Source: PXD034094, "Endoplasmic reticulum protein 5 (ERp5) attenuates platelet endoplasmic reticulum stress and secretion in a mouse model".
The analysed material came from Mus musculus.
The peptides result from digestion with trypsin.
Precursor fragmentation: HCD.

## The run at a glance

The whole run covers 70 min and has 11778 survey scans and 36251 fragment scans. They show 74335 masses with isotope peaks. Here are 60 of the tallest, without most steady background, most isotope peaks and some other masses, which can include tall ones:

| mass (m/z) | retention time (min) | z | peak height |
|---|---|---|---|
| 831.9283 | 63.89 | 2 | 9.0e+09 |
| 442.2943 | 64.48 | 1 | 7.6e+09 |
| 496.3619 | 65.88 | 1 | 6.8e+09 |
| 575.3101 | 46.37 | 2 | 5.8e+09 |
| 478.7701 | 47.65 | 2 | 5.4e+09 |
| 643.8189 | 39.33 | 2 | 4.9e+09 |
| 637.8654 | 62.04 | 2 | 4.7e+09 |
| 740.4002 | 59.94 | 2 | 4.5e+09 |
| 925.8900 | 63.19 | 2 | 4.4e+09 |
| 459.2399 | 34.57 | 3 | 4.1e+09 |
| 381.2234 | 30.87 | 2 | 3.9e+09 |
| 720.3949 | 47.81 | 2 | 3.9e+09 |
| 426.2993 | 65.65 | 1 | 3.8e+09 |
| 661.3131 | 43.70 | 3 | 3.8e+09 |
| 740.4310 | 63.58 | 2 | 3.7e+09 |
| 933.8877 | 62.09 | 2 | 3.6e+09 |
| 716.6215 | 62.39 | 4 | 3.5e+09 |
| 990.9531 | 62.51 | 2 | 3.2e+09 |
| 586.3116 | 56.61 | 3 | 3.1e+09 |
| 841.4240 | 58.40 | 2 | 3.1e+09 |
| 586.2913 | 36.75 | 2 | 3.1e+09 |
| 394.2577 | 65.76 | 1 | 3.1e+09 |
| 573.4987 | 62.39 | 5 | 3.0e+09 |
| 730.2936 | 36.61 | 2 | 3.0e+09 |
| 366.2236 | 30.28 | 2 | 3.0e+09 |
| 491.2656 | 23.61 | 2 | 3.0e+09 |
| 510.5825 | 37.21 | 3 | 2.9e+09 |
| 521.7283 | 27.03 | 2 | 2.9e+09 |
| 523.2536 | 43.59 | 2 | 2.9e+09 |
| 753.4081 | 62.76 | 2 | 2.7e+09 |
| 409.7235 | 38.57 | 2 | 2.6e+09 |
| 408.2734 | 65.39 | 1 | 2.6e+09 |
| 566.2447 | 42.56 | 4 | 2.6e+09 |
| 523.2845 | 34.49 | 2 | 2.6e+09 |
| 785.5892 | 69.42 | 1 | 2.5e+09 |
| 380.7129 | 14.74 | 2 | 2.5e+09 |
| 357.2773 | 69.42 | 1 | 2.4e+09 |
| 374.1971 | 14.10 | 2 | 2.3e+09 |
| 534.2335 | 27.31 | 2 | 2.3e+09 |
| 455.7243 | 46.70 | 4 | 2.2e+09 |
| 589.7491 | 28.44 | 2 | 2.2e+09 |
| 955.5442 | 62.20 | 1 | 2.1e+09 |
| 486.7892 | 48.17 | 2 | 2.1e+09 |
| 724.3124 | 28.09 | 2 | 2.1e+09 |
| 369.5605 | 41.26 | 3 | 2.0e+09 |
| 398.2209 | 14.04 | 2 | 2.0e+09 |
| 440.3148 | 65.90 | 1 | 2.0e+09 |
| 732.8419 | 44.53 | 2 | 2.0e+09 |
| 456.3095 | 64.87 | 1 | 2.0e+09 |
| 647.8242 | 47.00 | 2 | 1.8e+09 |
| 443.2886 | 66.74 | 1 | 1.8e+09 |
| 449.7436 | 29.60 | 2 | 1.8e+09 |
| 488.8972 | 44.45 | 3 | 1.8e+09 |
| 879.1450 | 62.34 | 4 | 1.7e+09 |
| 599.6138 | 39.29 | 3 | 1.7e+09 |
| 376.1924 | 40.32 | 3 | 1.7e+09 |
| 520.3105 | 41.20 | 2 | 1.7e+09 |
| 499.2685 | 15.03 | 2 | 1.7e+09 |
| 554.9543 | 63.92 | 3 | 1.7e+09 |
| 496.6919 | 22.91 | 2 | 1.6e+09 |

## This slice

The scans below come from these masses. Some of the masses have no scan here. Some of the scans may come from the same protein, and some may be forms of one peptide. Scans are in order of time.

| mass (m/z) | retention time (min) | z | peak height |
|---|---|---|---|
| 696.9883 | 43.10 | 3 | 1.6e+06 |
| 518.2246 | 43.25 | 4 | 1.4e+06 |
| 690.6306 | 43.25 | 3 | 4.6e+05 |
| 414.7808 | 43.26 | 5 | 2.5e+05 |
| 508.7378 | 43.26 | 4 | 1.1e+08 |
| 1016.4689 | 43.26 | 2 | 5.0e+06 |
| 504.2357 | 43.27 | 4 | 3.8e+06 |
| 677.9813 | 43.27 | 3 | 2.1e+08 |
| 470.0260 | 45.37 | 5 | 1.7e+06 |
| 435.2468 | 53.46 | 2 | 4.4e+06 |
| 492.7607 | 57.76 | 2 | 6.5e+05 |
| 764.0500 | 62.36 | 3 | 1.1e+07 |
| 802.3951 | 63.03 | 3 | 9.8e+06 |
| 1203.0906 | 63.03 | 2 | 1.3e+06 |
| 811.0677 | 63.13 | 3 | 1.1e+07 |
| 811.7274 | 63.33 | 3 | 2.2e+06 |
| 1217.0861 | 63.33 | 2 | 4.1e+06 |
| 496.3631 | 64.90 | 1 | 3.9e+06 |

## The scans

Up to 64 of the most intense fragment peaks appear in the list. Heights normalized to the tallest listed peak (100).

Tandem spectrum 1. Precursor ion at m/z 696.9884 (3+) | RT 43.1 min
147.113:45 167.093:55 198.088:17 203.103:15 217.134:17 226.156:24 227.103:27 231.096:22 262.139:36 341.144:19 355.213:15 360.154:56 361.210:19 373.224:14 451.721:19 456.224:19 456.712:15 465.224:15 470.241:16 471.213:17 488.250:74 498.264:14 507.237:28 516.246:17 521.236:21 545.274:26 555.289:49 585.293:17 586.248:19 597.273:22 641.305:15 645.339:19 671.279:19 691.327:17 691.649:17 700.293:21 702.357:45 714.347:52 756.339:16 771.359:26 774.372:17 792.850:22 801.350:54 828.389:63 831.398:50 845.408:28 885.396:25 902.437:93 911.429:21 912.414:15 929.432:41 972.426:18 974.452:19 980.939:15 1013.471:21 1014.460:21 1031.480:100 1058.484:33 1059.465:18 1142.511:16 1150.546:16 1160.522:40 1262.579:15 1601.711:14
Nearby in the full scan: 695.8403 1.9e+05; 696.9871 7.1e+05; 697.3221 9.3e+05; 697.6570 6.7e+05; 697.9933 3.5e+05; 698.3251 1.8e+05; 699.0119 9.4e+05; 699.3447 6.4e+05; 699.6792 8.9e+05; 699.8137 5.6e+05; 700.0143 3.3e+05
Identified fragments: {"y1 +K": 147.113, "y2 +D": 262.139, "y3 +V": 361.210, "y4 +H[Carbamidomethyl]": 555.289, "y5 +F": 702.357, "y6 +E": 831.398, "y7 +A": 902.437, "y7^2": 451.721, "y8 +E": 1031.480, "y8^2": 516.246, "y9 +E": 1160.522, "y13": 1601.711, "y13^2": 801.350, "y16^2 +PFD": 980.939, "b2 +KP": 226.156, "b3 +F": 373.224, "b4 +D": 488.250, "b6 +PE": 714.347, "b7 +N": 828.389, "b8 +T": 929.432, "b8^2": 465.224, "b9 +E": 1058.484, "y8-H2O": 1013.471, "y8-NH3": 1014.460, "y8-H2O^2": 507.237, "y9-H2O": 1142.511, "y13-NH3^2": 792.850, "y16-NH3^2": 972.426, "b3-H2O": 355.213, "b4-H2O": 470.241, "b8-H2O": 911.429, "b8-NH3": 912.414, "b8-H2O^2": 456.224, "b8-NH3^2": 456.712, "b9-NH3^2": 521.236, "int(TE-CO)": 203.103, "int(PE)": 227.103, "int(TE)": 231.096, "int(PEN)": 341.144, "int(PFD)": 360.154, "int(PFDPE)": 586.248, "int(PFDPEN)": 700.293}
Peptide: KPFDPENTEEAEFH[Carbamidomethyl]VDK
Match probability: 75%
Other contenders: n/a

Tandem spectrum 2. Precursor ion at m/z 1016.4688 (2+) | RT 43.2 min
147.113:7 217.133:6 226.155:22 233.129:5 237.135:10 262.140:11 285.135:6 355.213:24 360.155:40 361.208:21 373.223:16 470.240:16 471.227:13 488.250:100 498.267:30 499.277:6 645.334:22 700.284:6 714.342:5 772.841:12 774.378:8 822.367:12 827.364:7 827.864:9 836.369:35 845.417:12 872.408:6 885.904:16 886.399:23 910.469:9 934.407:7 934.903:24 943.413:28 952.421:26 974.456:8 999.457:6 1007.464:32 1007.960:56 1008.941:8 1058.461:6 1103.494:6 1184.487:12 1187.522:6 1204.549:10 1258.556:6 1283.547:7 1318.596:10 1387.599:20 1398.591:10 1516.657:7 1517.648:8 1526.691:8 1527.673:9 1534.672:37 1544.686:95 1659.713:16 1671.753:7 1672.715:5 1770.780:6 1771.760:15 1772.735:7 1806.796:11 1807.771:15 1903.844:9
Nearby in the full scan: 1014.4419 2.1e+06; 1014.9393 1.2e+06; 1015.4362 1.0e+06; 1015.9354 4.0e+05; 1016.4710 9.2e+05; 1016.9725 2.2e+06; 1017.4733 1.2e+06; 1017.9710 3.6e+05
Identified fragments: {"y1 +K": 147.113, "y2 +D": 262.140, "y3 +V": 361.208, "y4 +H": 498.267, "y5 +F": 645.334, "y6 +E": 774.378, "y7 +A": 845.417, "y8 +E": 974.456, "y9 +E": 1103.494, "y10 +T": 1204.549, "y11 +N": 1318.596, "y13 +PE": 1544.686, "y13^2": 772.841, "y14 +D": 1659.713, "y15 +F": 1806.796, "y16 +P": 1903.844, "y16^2": 952.421, "b2 +KP": 226.155, "b3 +F": 373.223, "b4 +D": 488.250, "b6 +PE": 714.342, "b10": 1187.522, "b11 +A": 1258.556, "b12 +E": 1387.599, "b13 +F": 1534.672, "b14^2 +H": 836.369, "b15 +V": 1770.780, "b15^2": 885.904, "b16^2 +D": 943.413, "y13-H2O": 1526.691, "y13-NH3": 1527.673, "b3-H2O": 355.213, "b4-H2O": 470.240, "b4-NH3": 471.227, "b13-H2O": 1516.657, "b13-NH3": 1517.648, "b14-H2O^2": 827.364, "b14-NH3^2": 827.864, "b16-H2O^2": 934.407, "b16-NH3^2": 934.903, "prec-H2O^2": 1007.464, "prec-NH3^2": 1007.960, "int(HV)": 237.135, "int(FH)": 285.135, "int(PFD)": 360.155, "b15^2+i": 886.399}
Peptide: KPFDPENTEEAEFHVDK
Match probability: 99%
Other contenders: n/a

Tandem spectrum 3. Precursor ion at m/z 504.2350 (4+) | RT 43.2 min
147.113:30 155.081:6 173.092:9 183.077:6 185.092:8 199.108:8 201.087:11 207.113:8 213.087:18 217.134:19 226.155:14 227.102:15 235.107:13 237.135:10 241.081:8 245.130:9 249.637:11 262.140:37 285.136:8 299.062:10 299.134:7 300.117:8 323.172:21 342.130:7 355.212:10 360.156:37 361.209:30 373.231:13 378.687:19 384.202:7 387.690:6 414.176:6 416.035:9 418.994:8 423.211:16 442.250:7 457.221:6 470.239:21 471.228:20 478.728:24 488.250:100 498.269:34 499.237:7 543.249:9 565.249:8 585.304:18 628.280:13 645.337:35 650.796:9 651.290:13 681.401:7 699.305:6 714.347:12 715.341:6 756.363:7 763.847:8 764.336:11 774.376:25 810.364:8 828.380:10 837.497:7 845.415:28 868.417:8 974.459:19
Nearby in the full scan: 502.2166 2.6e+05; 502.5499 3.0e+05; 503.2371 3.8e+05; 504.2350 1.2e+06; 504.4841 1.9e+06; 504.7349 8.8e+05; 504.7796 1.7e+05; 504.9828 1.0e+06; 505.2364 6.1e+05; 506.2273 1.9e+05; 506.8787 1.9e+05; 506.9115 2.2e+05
Identified fragments: {"y1 +K": 147.113, "y2 +D": 262.140, "y3 +V": 361.209, "y4 +H": 498.269, "y4^2": 249.637, "y5 +F": 645.337, "y5^2": 323.172, "y6 +E": 774.376, "y6^2": 387.690, "y7 +A": 845.415, "y7^2": 423.211, "y8 +E": 974.459, "y9^2 +E[Dehydrated]": 543.249, "y11^2 +NT": 650.796, "y13^2 +PE": 763.847, "b2 +KP": 226.155, "b4 +FD": 488.250, "b5 +P": 585.304, "b6 +E": 714.347, "b7 +N": 828.380, "y6-H2O": 756.363, "y6-H2O^2": 378.687, "y8-H2O^2": 478.728, "b3-H2O": 355.212, "b4-H2O": 470.239, "b4-NH3": 471.228, "int(EA-CO)": 173.092, "int(EA-H2O)": 183.077, "int(DP-CO)": 185.092, "int(PE-CO)": 199.108, "int(EA)": 201.087, "int(DP)": 213.087, "int(PF-CO)": 217.134, "int(PE)": 227.102, "int(HV)": 237.135, "int(E[Dehydrated]E)": 241.081, "int(PF)": 245.130, "int(FH)": 285.136, "int(DPE)": 342.130, "int(PFD)": 360.156, "int(FHV)": 384.202, "int(EFH)": 414.176}
Peptide: KPFDPENTE[Dehydrated]EAEFHVDK
Match probability: 45%
Other contenders: KPFDPENTEE[Dehydrated]AEFHVDK [40%]; KPFDPENT[Dehydrated]EEAEFHVDK [5%]
The site of the modification is ambiguous.

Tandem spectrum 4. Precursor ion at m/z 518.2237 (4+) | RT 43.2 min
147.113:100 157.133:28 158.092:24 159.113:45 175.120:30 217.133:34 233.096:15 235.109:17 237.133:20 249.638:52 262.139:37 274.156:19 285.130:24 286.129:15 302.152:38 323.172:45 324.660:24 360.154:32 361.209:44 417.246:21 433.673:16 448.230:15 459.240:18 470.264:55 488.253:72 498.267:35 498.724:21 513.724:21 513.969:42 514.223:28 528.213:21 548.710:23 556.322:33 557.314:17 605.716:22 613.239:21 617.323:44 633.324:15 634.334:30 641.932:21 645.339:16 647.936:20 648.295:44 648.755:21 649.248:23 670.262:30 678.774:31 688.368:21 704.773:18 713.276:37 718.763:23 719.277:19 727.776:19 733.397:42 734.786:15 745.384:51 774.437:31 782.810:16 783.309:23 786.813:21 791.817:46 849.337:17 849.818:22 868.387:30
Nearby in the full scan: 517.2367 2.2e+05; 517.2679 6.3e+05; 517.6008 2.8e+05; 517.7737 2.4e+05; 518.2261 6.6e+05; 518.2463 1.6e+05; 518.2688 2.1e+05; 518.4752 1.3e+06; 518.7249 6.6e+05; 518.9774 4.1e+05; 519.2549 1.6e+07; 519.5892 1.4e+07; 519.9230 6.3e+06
Relative to scan 2, this peptide measures about 37.94 Da heavier. Recurring here: that scan's b4, y1, y2, y3, y4 and y5. Shifted by that mass, divided by the ion's charge: that scan's y13^2 to 791.817.
Identified fragments: {"y1 +K": 147.113, "y2 +D": 262.139, "y3 +V": 361.209, "y4 +H": 498.267, "y4^2": 249.638, "y5 +F": 645.339, "y5^2": 323.172, "y11^2": 678.774, "y13^2 +PE": 791.817, "y13^3": 528.213, "y14^2 +D": 849.337, "y16^3 +PF": 647.936, "b4": 488.253, "b9^2": 548.710, "b10^2 +E": 613.239, "b11^2 +A": 648.755, "b12^2 +E": 713.276, "b13^2 +F": 786.813, "b16^3 +HVD": 641.932, "y11-NH3^2": 670.262, "y12-NH3^2": 734.786, "y13-H2O^2": 782.810, "y13-NH3^2": 783.309, "b12-NH3^2": 704.773, "prec-H2O^4": 513.724, "prec-NH3^4": 513.969, "int(HV)": 237.133, "int(PFD)": 360.154, "prec-NH3^4+i": 514.223}
Peptide: KPFDPENTEEAEFHVDK + a calcium ion in place of two protons (+37.947 Da) (site open)
Match probability: 90%
Other contenders: n/a

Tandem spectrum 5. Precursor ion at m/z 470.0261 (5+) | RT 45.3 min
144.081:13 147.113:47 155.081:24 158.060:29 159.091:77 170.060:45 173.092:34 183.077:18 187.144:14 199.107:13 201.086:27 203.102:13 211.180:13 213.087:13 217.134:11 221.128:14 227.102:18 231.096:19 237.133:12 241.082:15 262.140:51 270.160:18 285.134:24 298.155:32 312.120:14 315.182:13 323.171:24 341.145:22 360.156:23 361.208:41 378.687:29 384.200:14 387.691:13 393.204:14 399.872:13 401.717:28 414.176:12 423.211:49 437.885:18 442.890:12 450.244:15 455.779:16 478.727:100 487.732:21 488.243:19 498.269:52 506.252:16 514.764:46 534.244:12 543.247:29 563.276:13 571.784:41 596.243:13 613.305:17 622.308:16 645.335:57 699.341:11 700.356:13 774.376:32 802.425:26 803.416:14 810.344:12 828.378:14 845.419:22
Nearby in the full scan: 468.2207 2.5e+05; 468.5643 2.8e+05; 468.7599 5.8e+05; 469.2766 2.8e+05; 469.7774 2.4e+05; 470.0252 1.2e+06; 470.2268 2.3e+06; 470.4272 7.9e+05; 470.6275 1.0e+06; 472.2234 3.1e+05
Against scan 2, this peptide measures about 314.17 Da heavier. Recurring here: scan 2's y1, y2, y3, y4, y5, y6 and y7. Shifted by that mass: that scan's b4 to 802.425 (b6 here).
Identified fragments: {"y1 +K": 147.113, "y2 +D": 262.140, "y3 +V": 361.208, "y4 +H": 498.269, "y5 +F": 645.335, "y5^2": 323.171, "y6 +E": 774.376, "y6^2": 387.691, "y7 +A": 845.419, "y7^2": 423.211, "y8^2 +E": 487.732, "b2 +WK": 315.182, "b6": 802.425, "b6^2": 401.717, "b7^2 +P": 450.244, "b8^2 +E": 514.764, "b9^2 +N": 571.784, "b10^2 +T": 622.308, "y6-H2O^2": 378.687, "y8-H2O^2": 478.727, "y9-H2O^2": 543.247, "b2-NH3": 298.155, "b6-NH3^2": 393.204, "b8-NH3^2": 506.252, "b9-NH3^2": 563.276, "b10-H2O^2": 613.305, "int(EA-CO)": 173.092, "int(EA-H2O)": 183.077, "int(PE-CO)": 199.107, "int(EA)": 201.086, "int(TE-CO)": 203.102, "int(DP)": 213.087, "int(PE)": 227.102, "int(TE)": 231.096, "int(HV)": 237.133, "int(FH)": 285.134, "int(PEN)": 341.145, "int(PFD)": 360.156, "int(FHV)": 384.200, "int(EFH)": 414.176, "W immonium": 159.091}
Peptide: WKKPFDPENTEEAEFHVDK
Match probability: 99%
Other contenders: n/a

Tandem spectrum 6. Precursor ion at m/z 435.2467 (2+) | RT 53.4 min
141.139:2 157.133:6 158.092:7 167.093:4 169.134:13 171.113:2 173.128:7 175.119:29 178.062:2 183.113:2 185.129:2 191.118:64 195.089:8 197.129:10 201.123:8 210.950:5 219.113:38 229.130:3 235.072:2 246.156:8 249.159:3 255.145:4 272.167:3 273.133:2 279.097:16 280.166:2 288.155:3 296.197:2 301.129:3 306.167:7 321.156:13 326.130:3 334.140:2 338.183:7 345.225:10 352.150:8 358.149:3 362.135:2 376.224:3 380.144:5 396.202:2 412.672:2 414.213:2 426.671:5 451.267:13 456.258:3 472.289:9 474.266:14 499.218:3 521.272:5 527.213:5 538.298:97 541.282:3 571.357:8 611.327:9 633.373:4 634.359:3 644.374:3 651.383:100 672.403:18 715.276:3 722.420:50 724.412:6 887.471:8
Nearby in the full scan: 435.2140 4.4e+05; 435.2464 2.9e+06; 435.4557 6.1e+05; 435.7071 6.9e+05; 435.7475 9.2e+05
Identified fragments: {"y1 +R": 175.119, "y2 +Y": 338.183, "y3 +L": 451.267, "y4 +S": 538.298, "y5 +I": 651.383, "y6 +A": 722.420, "b2 +FA": 219.113, "y1-NH3": 158.092, "y2-NH3": 321.156, "y4-NH3": 521.272, "y5-H2O": 633.373, "y5-NH3": 634.359, "a2": 191.118, "int(AI-CO)": 157.133, "int(IS-CO)": 173.128, "int(IS-H2O)": 183.113, "int(AI)": 185.129, "int(IS)": 201.123}
Peptide: FAISLYR
Match probability: 99%
Other contenders: n/a

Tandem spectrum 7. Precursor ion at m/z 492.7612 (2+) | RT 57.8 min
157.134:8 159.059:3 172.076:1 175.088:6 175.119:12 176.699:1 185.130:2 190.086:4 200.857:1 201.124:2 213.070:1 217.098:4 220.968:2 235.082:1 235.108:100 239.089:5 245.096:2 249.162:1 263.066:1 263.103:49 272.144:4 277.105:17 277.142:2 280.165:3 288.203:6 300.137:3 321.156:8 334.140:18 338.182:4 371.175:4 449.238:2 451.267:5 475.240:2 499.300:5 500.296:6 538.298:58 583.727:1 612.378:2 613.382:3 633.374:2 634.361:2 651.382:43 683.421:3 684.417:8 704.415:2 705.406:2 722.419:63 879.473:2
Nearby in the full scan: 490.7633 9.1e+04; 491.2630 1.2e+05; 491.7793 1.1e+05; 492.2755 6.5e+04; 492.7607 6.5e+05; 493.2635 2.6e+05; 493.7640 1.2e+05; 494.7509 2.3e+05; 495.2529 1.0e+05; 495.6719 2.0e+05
Against scan 6, this peptide measures about 115.03 Da heavier. Recurring here: scan 6's y1, y2, y3, y4, y5 and y6. Shifted by that mass: scan 6's b2 to 334.140 (b3 here).
Identified fragments: {"y1 +R": 175.119, "y2 +Y": 338.182, "y3 +L": 451.267, "y4 +S": 538.298, "y5 +I": 651.382, "y6 +A": 722.419, "b2 +DF": 263.103, "b3 +A": 334.140, "y2-NH3": 321.156, "y5-H2O": 633.374, "y5-NH3": 634.361, "y6-H2O": 704.415, "a2": 235.108, "int(AI-CO)": 157.134, "int(AI)": 185.130, "int(IS)": 201.124}
Peptide: DFAISLYR
Match probability: 99%
Other contenders: n/a

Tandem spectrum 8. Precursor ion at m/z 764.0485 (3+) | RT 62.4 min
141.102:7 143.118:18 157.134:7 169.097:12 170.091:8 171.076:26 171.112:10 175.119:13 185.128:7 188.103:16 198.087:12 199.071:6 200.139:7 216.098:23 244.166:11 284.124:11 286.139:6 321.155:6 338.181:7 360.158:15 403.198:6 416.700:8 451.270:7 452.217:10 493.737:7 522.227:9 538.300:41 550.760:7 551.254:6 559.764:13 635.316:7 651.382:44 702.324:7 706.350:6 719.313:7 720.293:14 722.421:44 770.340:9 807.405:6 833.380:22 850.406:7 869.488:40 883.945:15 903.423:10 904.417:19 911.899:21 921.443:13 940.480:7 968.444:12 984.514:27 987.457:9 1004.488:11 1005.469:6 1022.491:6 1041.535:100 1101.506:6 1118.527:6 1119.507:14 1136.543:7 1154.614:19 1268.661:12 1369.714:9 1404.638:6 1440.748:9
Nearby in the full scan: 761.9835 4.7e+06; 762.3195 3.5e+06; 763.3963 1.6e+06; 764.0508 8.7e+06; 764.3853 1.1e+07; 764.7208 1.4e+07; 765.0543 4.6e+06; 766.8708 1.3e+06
Compared with scan 7, this peptide measures about 1305.62 Da heavier. Recurring here: scan 7's y1, y2, y3, y4, y5 and y6.
Identified fragments: {"y1 +R": 175.119, "y2 +Y": 338.181, "y3 +L": 451.270, "y4 +S": 538.300, "y5 +I": 651.382, "y6 +A": 722.421, "y7 +F": 869.488, "y8 +D": 984.514, "y9 +G": 1041.535, "y10 +L": 1154.614, "y11 +N": 1268.661, "y12 +T": 1369.714, "y13 +A": 1440.748, "b2 +QS": 216.098, "b8": 850.406, "b9 +A": 921.443, "b10 +T": 1022.491, "y2-NH3": 321.155, "b2-H2O": 198.087, "b2-NH3": 199.071, "b7-H2O": 719.313, "b7-NH3": 720.293, "b7-H2O^2": 360.158, "b8-NH3": 833.380, "b8-H2O^2": 416.700, "b9-NH3": 904.417, "b9-H2O^2": 452.217, "b10-H2O": 1004.488, "b10-NH3": 1005.469, "b11-H2O": 1118.527, "b11-NH3": 1119.507, "b11-H2O^2": 559.764, "b14-NH3": 1404.638, "b14-H2O^2": 702.324, "a2": 188.103, "int(PA-CO)": 141.102, "int(LG-CO)": 143.118, "int(IA-CO)": 157.134, "int(PA)": 169.097, "int(LG)": 171.112, "int(IA)": 185.128, "int(LGD)": 286.139, "int(PASHE)": 522.227, "int(PASHEI)": 635.316}
Peptide: QSPASHEIATNLGDFAISLYR
Match probability: 90%
Other contenders: n/a

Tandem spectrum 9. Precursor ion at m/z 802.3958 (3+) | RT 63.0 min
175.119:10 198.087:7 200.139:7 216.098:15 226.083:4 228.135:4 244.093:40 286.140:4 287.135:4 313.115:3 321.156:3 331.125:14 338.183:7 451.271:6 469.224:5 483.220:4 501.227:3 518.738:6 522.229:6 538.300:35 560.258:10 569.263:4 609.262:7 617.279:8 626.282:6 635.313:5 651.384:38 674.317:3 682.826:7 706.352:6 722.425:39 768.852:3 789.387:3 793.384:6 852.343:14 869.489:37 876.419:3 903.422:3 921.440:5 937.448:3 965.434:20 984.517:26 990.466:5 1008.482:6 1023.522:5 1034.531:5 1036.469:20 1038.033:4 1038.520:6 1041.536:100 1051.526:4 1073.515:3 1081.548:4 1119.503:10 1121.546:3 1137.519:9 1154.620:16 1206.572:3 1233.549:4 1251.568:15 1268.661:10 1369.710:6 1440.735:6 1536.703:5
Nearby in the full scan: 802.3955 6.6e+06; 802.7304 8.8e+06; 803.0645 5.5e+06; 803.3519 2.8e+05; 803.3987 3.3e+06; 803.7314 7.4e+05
Against scan 8, the neutral mass is about 115.04 Da heavier. Recurring here: scan 8's y5, y6, y7, y8, y9, y10, y11 and y12. Shifted by that mass: that scan's b8 to 965.434 (b9 here), b9 to 1036.469 (b10 here), b10 to 1137.519 (b11 here).
Identified fragments: {"y1 +R": 175.119, "y2 +Y": 338.183, "y3 +L": 451.271, "y4 +S": 538.300, "y5 +I": 651.384, "y6 +A": 722.425, "y7 +F": 869.489, "y8 +D": 984.517, "y9 +G": 1041.536, "y10 +L": 1154.620, "y11 +N": 1268.661, "y12 +T": 1369.710, "y19^2": 1038.033, "y20^2 +S": 1081.548, "b2 +DQ": 244.093, "b3 +S": 331.125, "b8": 852.343, "b9 +I": 965.434, "b9^2": 483.220, "b10 +A": 1036.469, "b10^2": 518.738, "b11 +T": 1137.519, "b11^2": 569.263, "b12 +N": 1251.568, "b12^2": 626.282, "b13^2 +L": 682.826, "b15 +GD": 1536.703, "b15^2": 768.852, "y2-NH3": 321.156, "y9-H2O": 1023.522, "b2-H2O": 226.083, "b3-H2O": 313.115, "b11-H2O": 1119.503, "b11-H2O^2": 560.258, "b12-H2O": 1233.549, "b12-H2O^2": 617.279, "b13-NH3^2": 674.317, "a2": 216.098, "int(NL-CO)": 200.139, "int(NL)": 228.135, "int(LGD)": 286.140, "int(ATN)": 287.135, "int(PASHE)": 522.229, "int(PASHEI)": 635.313}
Peptide: DQSPASHEIATNLGDFAISLYR
Match probability: 99%
Other contenders: n/a

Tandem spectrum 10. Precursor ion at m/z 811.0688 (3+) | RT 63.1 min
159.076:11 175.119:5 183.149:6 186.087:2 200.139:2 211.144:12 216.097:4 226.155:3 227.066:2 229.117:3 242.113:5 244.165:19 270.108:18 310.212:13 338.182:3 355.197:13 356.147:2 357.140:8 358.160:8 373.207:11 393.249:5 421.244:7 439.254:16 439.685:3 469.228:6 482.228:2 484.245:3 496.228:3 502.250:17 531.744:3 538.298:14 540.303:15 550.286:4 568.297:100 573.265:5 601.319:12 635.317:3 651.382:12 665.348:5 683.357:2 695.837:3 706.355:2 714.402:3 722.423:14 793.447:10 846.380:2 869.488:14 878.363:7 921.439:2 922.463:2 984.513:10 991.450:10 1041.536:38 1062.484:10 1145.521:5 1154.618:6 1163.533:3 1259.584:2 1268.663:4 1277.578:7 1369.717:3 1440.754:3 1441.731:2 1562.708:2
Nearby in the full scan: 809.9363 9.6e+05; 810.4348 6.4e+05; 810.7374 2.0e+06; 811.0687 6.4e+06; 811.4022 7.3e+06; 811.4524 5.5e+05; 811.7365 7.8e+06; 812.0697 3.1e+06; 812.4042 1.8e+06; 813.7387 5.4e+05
Against scan 9, the neutral mass is about 26.02 Da heavier. The peaks in common include that scan's y5, y6, y7, y8, y9, y10, y11 and y12. Shifted by that mass, divided by the ion's charge: that scan's b2 to 270.108, b3 to 357.140, b8 to 878.363, b9 to 991.450, b9^2 to 496.228.
Identified fragments: {"y1 +R": 175.119, "y2 +Y": 338.182, "y4 +SL": 538.298, "y5 +I": 651.382, "y6 +A": 722.423, "y7 +F": 869.488, "y8 +D": 984.513, "y9 +G": 1041.536, "y10 +L": 1154.618, "y11 +N": 1268.663, "y12 +T": 1369.717, "y13 +A": 1440.754, "b2 +[Delta:H(2)C(2)]-DQ": 270.108, "b3 +S": 357.140, "b8": 878.363, "b8^2": 439.685, "b9 +I": 991.450, "b9^2": 496.228, "b10 +A": 1062.484, "b10^2": 531.744, "b11 +T": 1163.533, "b12 +N": 1277.578, "b13^2 +L": 695.837, "b15 +GD": 1562.708, "y8-NH3^2": 484.245, "b11-H2O": 1145.521, "b11-H2O^2": 573.265, "b16-H2O^2": 846.380, "a2": 242.113, "int(AS)": 159.076, "int(QS)": 216.097, "int(PASHEI)": 635.317}
Peptide: [Delta:H(2)C(2)]-DQSPASHEIATNLGDFAISLYR
Match probability: 80%
Other contenders: n/a

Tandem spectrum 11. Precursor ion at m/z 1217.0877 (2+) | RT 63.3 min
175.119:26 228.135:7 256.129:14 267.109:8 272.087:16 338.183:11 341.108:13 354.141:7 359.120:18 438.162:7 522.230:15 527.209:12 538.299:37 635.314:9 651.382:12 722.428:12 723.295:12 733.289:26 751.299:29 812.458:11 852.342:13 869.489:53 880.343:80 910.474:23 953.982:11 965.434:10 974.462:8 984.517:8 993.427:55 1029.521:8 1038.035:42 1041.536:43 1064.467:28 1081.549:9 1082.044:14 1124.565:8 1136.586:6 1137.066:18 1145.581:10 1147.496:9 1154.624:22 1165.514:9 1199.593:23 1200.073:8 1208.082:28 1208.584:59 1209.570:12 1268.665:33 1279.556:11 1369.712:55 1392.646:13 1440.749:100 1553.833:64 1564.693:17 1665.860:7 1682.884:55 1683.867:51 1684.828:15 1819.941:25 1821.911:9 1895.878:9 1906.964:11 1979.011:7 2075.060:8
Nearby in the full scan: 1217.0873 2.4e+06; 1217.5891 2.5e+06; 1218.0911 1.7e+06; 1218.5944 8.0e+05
Compared with scan 9, the neutral mass is about 28.00 Da heavier. Recurring here: that scan's y7, y8, y9, y10, y11, y12, y19^2 and y20^2. Moved by the same mass: scan 9's b2 to 272.087, b3 to 359.120, b8 to 880.343, b9 to 993.427, b10 to 1064.467.
Identified fragments: {"y1 +R": 175.119, "y2 +Y": 338.183, "y4 +SL": 538.299, "y5 +I": 651.382, "y7 +FA": 869.489, "y8 +D": 984.517, "y9 +G": 1041.536, "y10 +L": 1154.624, "y11 +N": 1268.665, "y12 +T": 1369.712, "y13 +A": 1440.749, "y14 +I": 1553.833, "y15 +E": 1682.884, "y16 +H": 1819.941, "y16^2": 910.474, "y17 +S": 1906.964, "y17^2": 953.982, "y19 +PA": 2075.060, "y19^2": 1038.035, "y20^2 +S": 1081.549, "y21^2 +Q": 1145.581, "b2 +[Formyl]-DQ": 272.087, "b3 +S": 359.120, "b5 +PA": 527.209, "b7 +SH": 751.299, "b8 +E": 880.343, "b9 +I": 993.427, "b10 +A": 1064.467, "b11 +T": 1165.514, "b12 +N": 1279.556, "b13 +L": 1392.646, "b15 +GD": 1564.693, "b18 +FAI": 1895.878, "y15-NH3": 1665.860, "y19-NH3^2": 1029.521, "y21-NH3^2": 1137.066, "b3-H2O": 341.108, "b4-H2O": 438.162, "b7-H2O": 733.289, "b11-H2O": 1147.496, "a9": 965.434, "prec-H2O^2": 1208.082, "prec-NH3^2": 1208.584, "int(NL)": 228.135, "int(SPA)": 256.129, "int(HE)": 267.109, "int(SHE)": 354.141, "int(PASHE)": 522.230, "int(PASHEI)": 635.314, "y20^2+i": 1082.044}
Peptide: [Formyl]-DQSPASHEIATNLGDFAISLYR
Match probability: 85%
Other contenders: n/a

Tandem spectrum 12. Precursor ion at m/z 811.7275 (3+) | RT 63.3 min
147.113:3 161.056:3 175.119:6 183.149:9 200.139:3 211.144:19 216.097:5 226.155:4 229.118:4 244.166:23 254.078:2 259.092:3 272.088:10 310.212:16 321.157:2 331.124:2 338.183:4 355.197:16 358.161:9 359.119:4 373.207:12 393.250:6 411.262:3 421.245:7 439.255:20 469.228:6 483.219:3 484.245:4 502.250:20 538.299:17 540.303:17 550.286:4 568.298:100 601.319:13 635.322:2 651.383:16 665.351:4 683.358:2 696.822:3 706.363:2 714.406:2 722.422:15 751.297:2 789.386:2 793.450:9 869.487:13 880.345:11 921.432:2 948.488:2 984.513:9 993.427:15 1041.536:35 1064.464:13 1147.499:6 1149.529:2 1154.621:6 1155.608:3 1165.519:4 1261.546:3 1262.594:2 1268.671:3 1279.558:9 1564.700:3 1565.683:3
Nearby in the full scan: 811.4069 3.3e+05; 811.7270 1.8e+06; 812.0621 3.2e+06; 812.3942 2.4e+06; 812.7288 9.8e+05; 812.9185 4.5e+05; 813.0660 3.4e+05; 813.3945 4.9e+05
The same neutral mass as scan 11, in a different charge state and at about the same time. The peaks in common include that scan's y2, y4, y5, y7, y8, y9, y10 and y11.
Identified fragments: {"y1 +R": 175.119, "y2 +Y": 338.183, "y4 +SL": 538.299, "y5 +I": 651.383, "y6 +A": 722.422, "y7 +F": 869.487, "y8 +D": 984.513, "y9 +G": 1041.536, "y10 +L": 1154.621, "y11 +N": 1268.671, "b2 +[Formyl]-DQ": 272.088, "b3 +S": 359.119, "b7": 751.297, "b8 +E": 880.345, "b9 +I": 993.427, "b10 +A": 1064.464, "b11 +T": 1165.519, "b12 +N": 1279.558, "b13^2 +L": 696.822, "b15 +GD": 1564.700, "y2-NH3": 321.157, "y8-NH3^2": 484.245, "b2-H2O": 254.078, "b11-H2O": 1147.499, "b12-H2O": 1261.546, "a3": 331.124}
Peptide: [Formyl]-DQSPASHEIATNLGDFAISLYR
Match probability: 80%
Other contenders: n/a

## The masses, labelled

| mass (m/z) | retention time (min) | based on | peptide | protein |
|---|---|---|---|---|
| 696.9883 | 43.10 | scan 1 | KPFDPENTEEAEFH[Carbamidomethyl]VDK (uncertain) | Serpina1b, if the peptide is right |
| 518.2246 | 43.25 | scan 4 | KPFDPENTEEAEFHVDK with a calcium ion in place of two protons (+37.947 Da); the site is not settled | Serpina1b |
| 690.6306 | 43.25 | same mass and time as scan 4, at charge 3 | KPFDPENTEEAEFHVDK and a calcium ion in place of two protons (+37.947 Da), position not fixed by the fragments | Serpina1b |
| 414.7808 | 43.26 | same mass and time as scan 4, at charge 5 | KPFDPENTEEAEFHVDK, carrying a calcium ion in place of two protons (+37.947 Da) at an undetermined site | Serpina1b |
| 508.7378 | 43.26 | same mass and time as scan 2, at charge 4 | KPFDPENTEEAEFHVDK | Serpina1b |
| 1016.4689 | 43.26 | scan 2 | KPFDPENTEEAEFHVDK | Serpina1b |
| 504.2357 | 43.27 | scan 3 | KPFDPENTE[Dehydrated]EAEFHVDK (site uncertain) | Serpina1b |
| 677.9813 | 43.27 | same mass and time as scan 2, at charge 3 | KPFDPENTEEAEFHVDK | Serpina1b |
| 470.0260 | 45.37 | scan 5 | WKKPFDPENTEEAEFHVDK | Serpina1b |
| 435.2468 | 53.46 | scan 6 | FAISLYR | Serpina1b (or a close relative) |
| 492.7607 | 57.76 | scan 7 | DFAISLYR | Serpina1b (or a close relative) |
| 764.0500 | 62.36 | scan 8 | QSPASHEIATNLGDFAISLYR | Serpina1b (or a close relative) |
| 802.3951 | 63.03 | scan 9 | DQSPASHEIATNLGDFAISLYR | Serpina1b (or a close relative) |
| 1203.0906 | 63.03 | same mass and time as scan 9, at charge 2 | DQSPASHEIATNLGDFAISLYR | Serpina1b (or a close relative) |
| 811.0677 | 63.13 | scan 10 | [Delta:H(2)C(2)]-DQSPASHEIATNLGDFAISLYR (uncertain) | Serpina1b (or a close relative), if the peptide is right |
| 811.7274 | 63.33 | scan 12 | [Formyl]-DQSPASHEIATNLGDFAISLYR (uncertain) | Serpina1b (or a close relative), if the peptide is right |
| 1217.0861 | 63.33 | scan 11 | [Formyl]-DQSPASHEIATNLGDFAISLYR | Serpina1b (or a close relative) |
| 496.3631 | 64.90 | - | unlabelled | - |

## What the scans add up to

- Scans 2, 3, 4, 5, 6, 7, 8, 9 and 11: 6 peptides of Alpha-1-antitrypsin 1-2 (Serpina1b, P22599). These scans cover residues 36-57 and 212-230 of its 413 residues. 4 of the peptides could also come from a close relative. Scans 1, 10 and 12 may belong here too.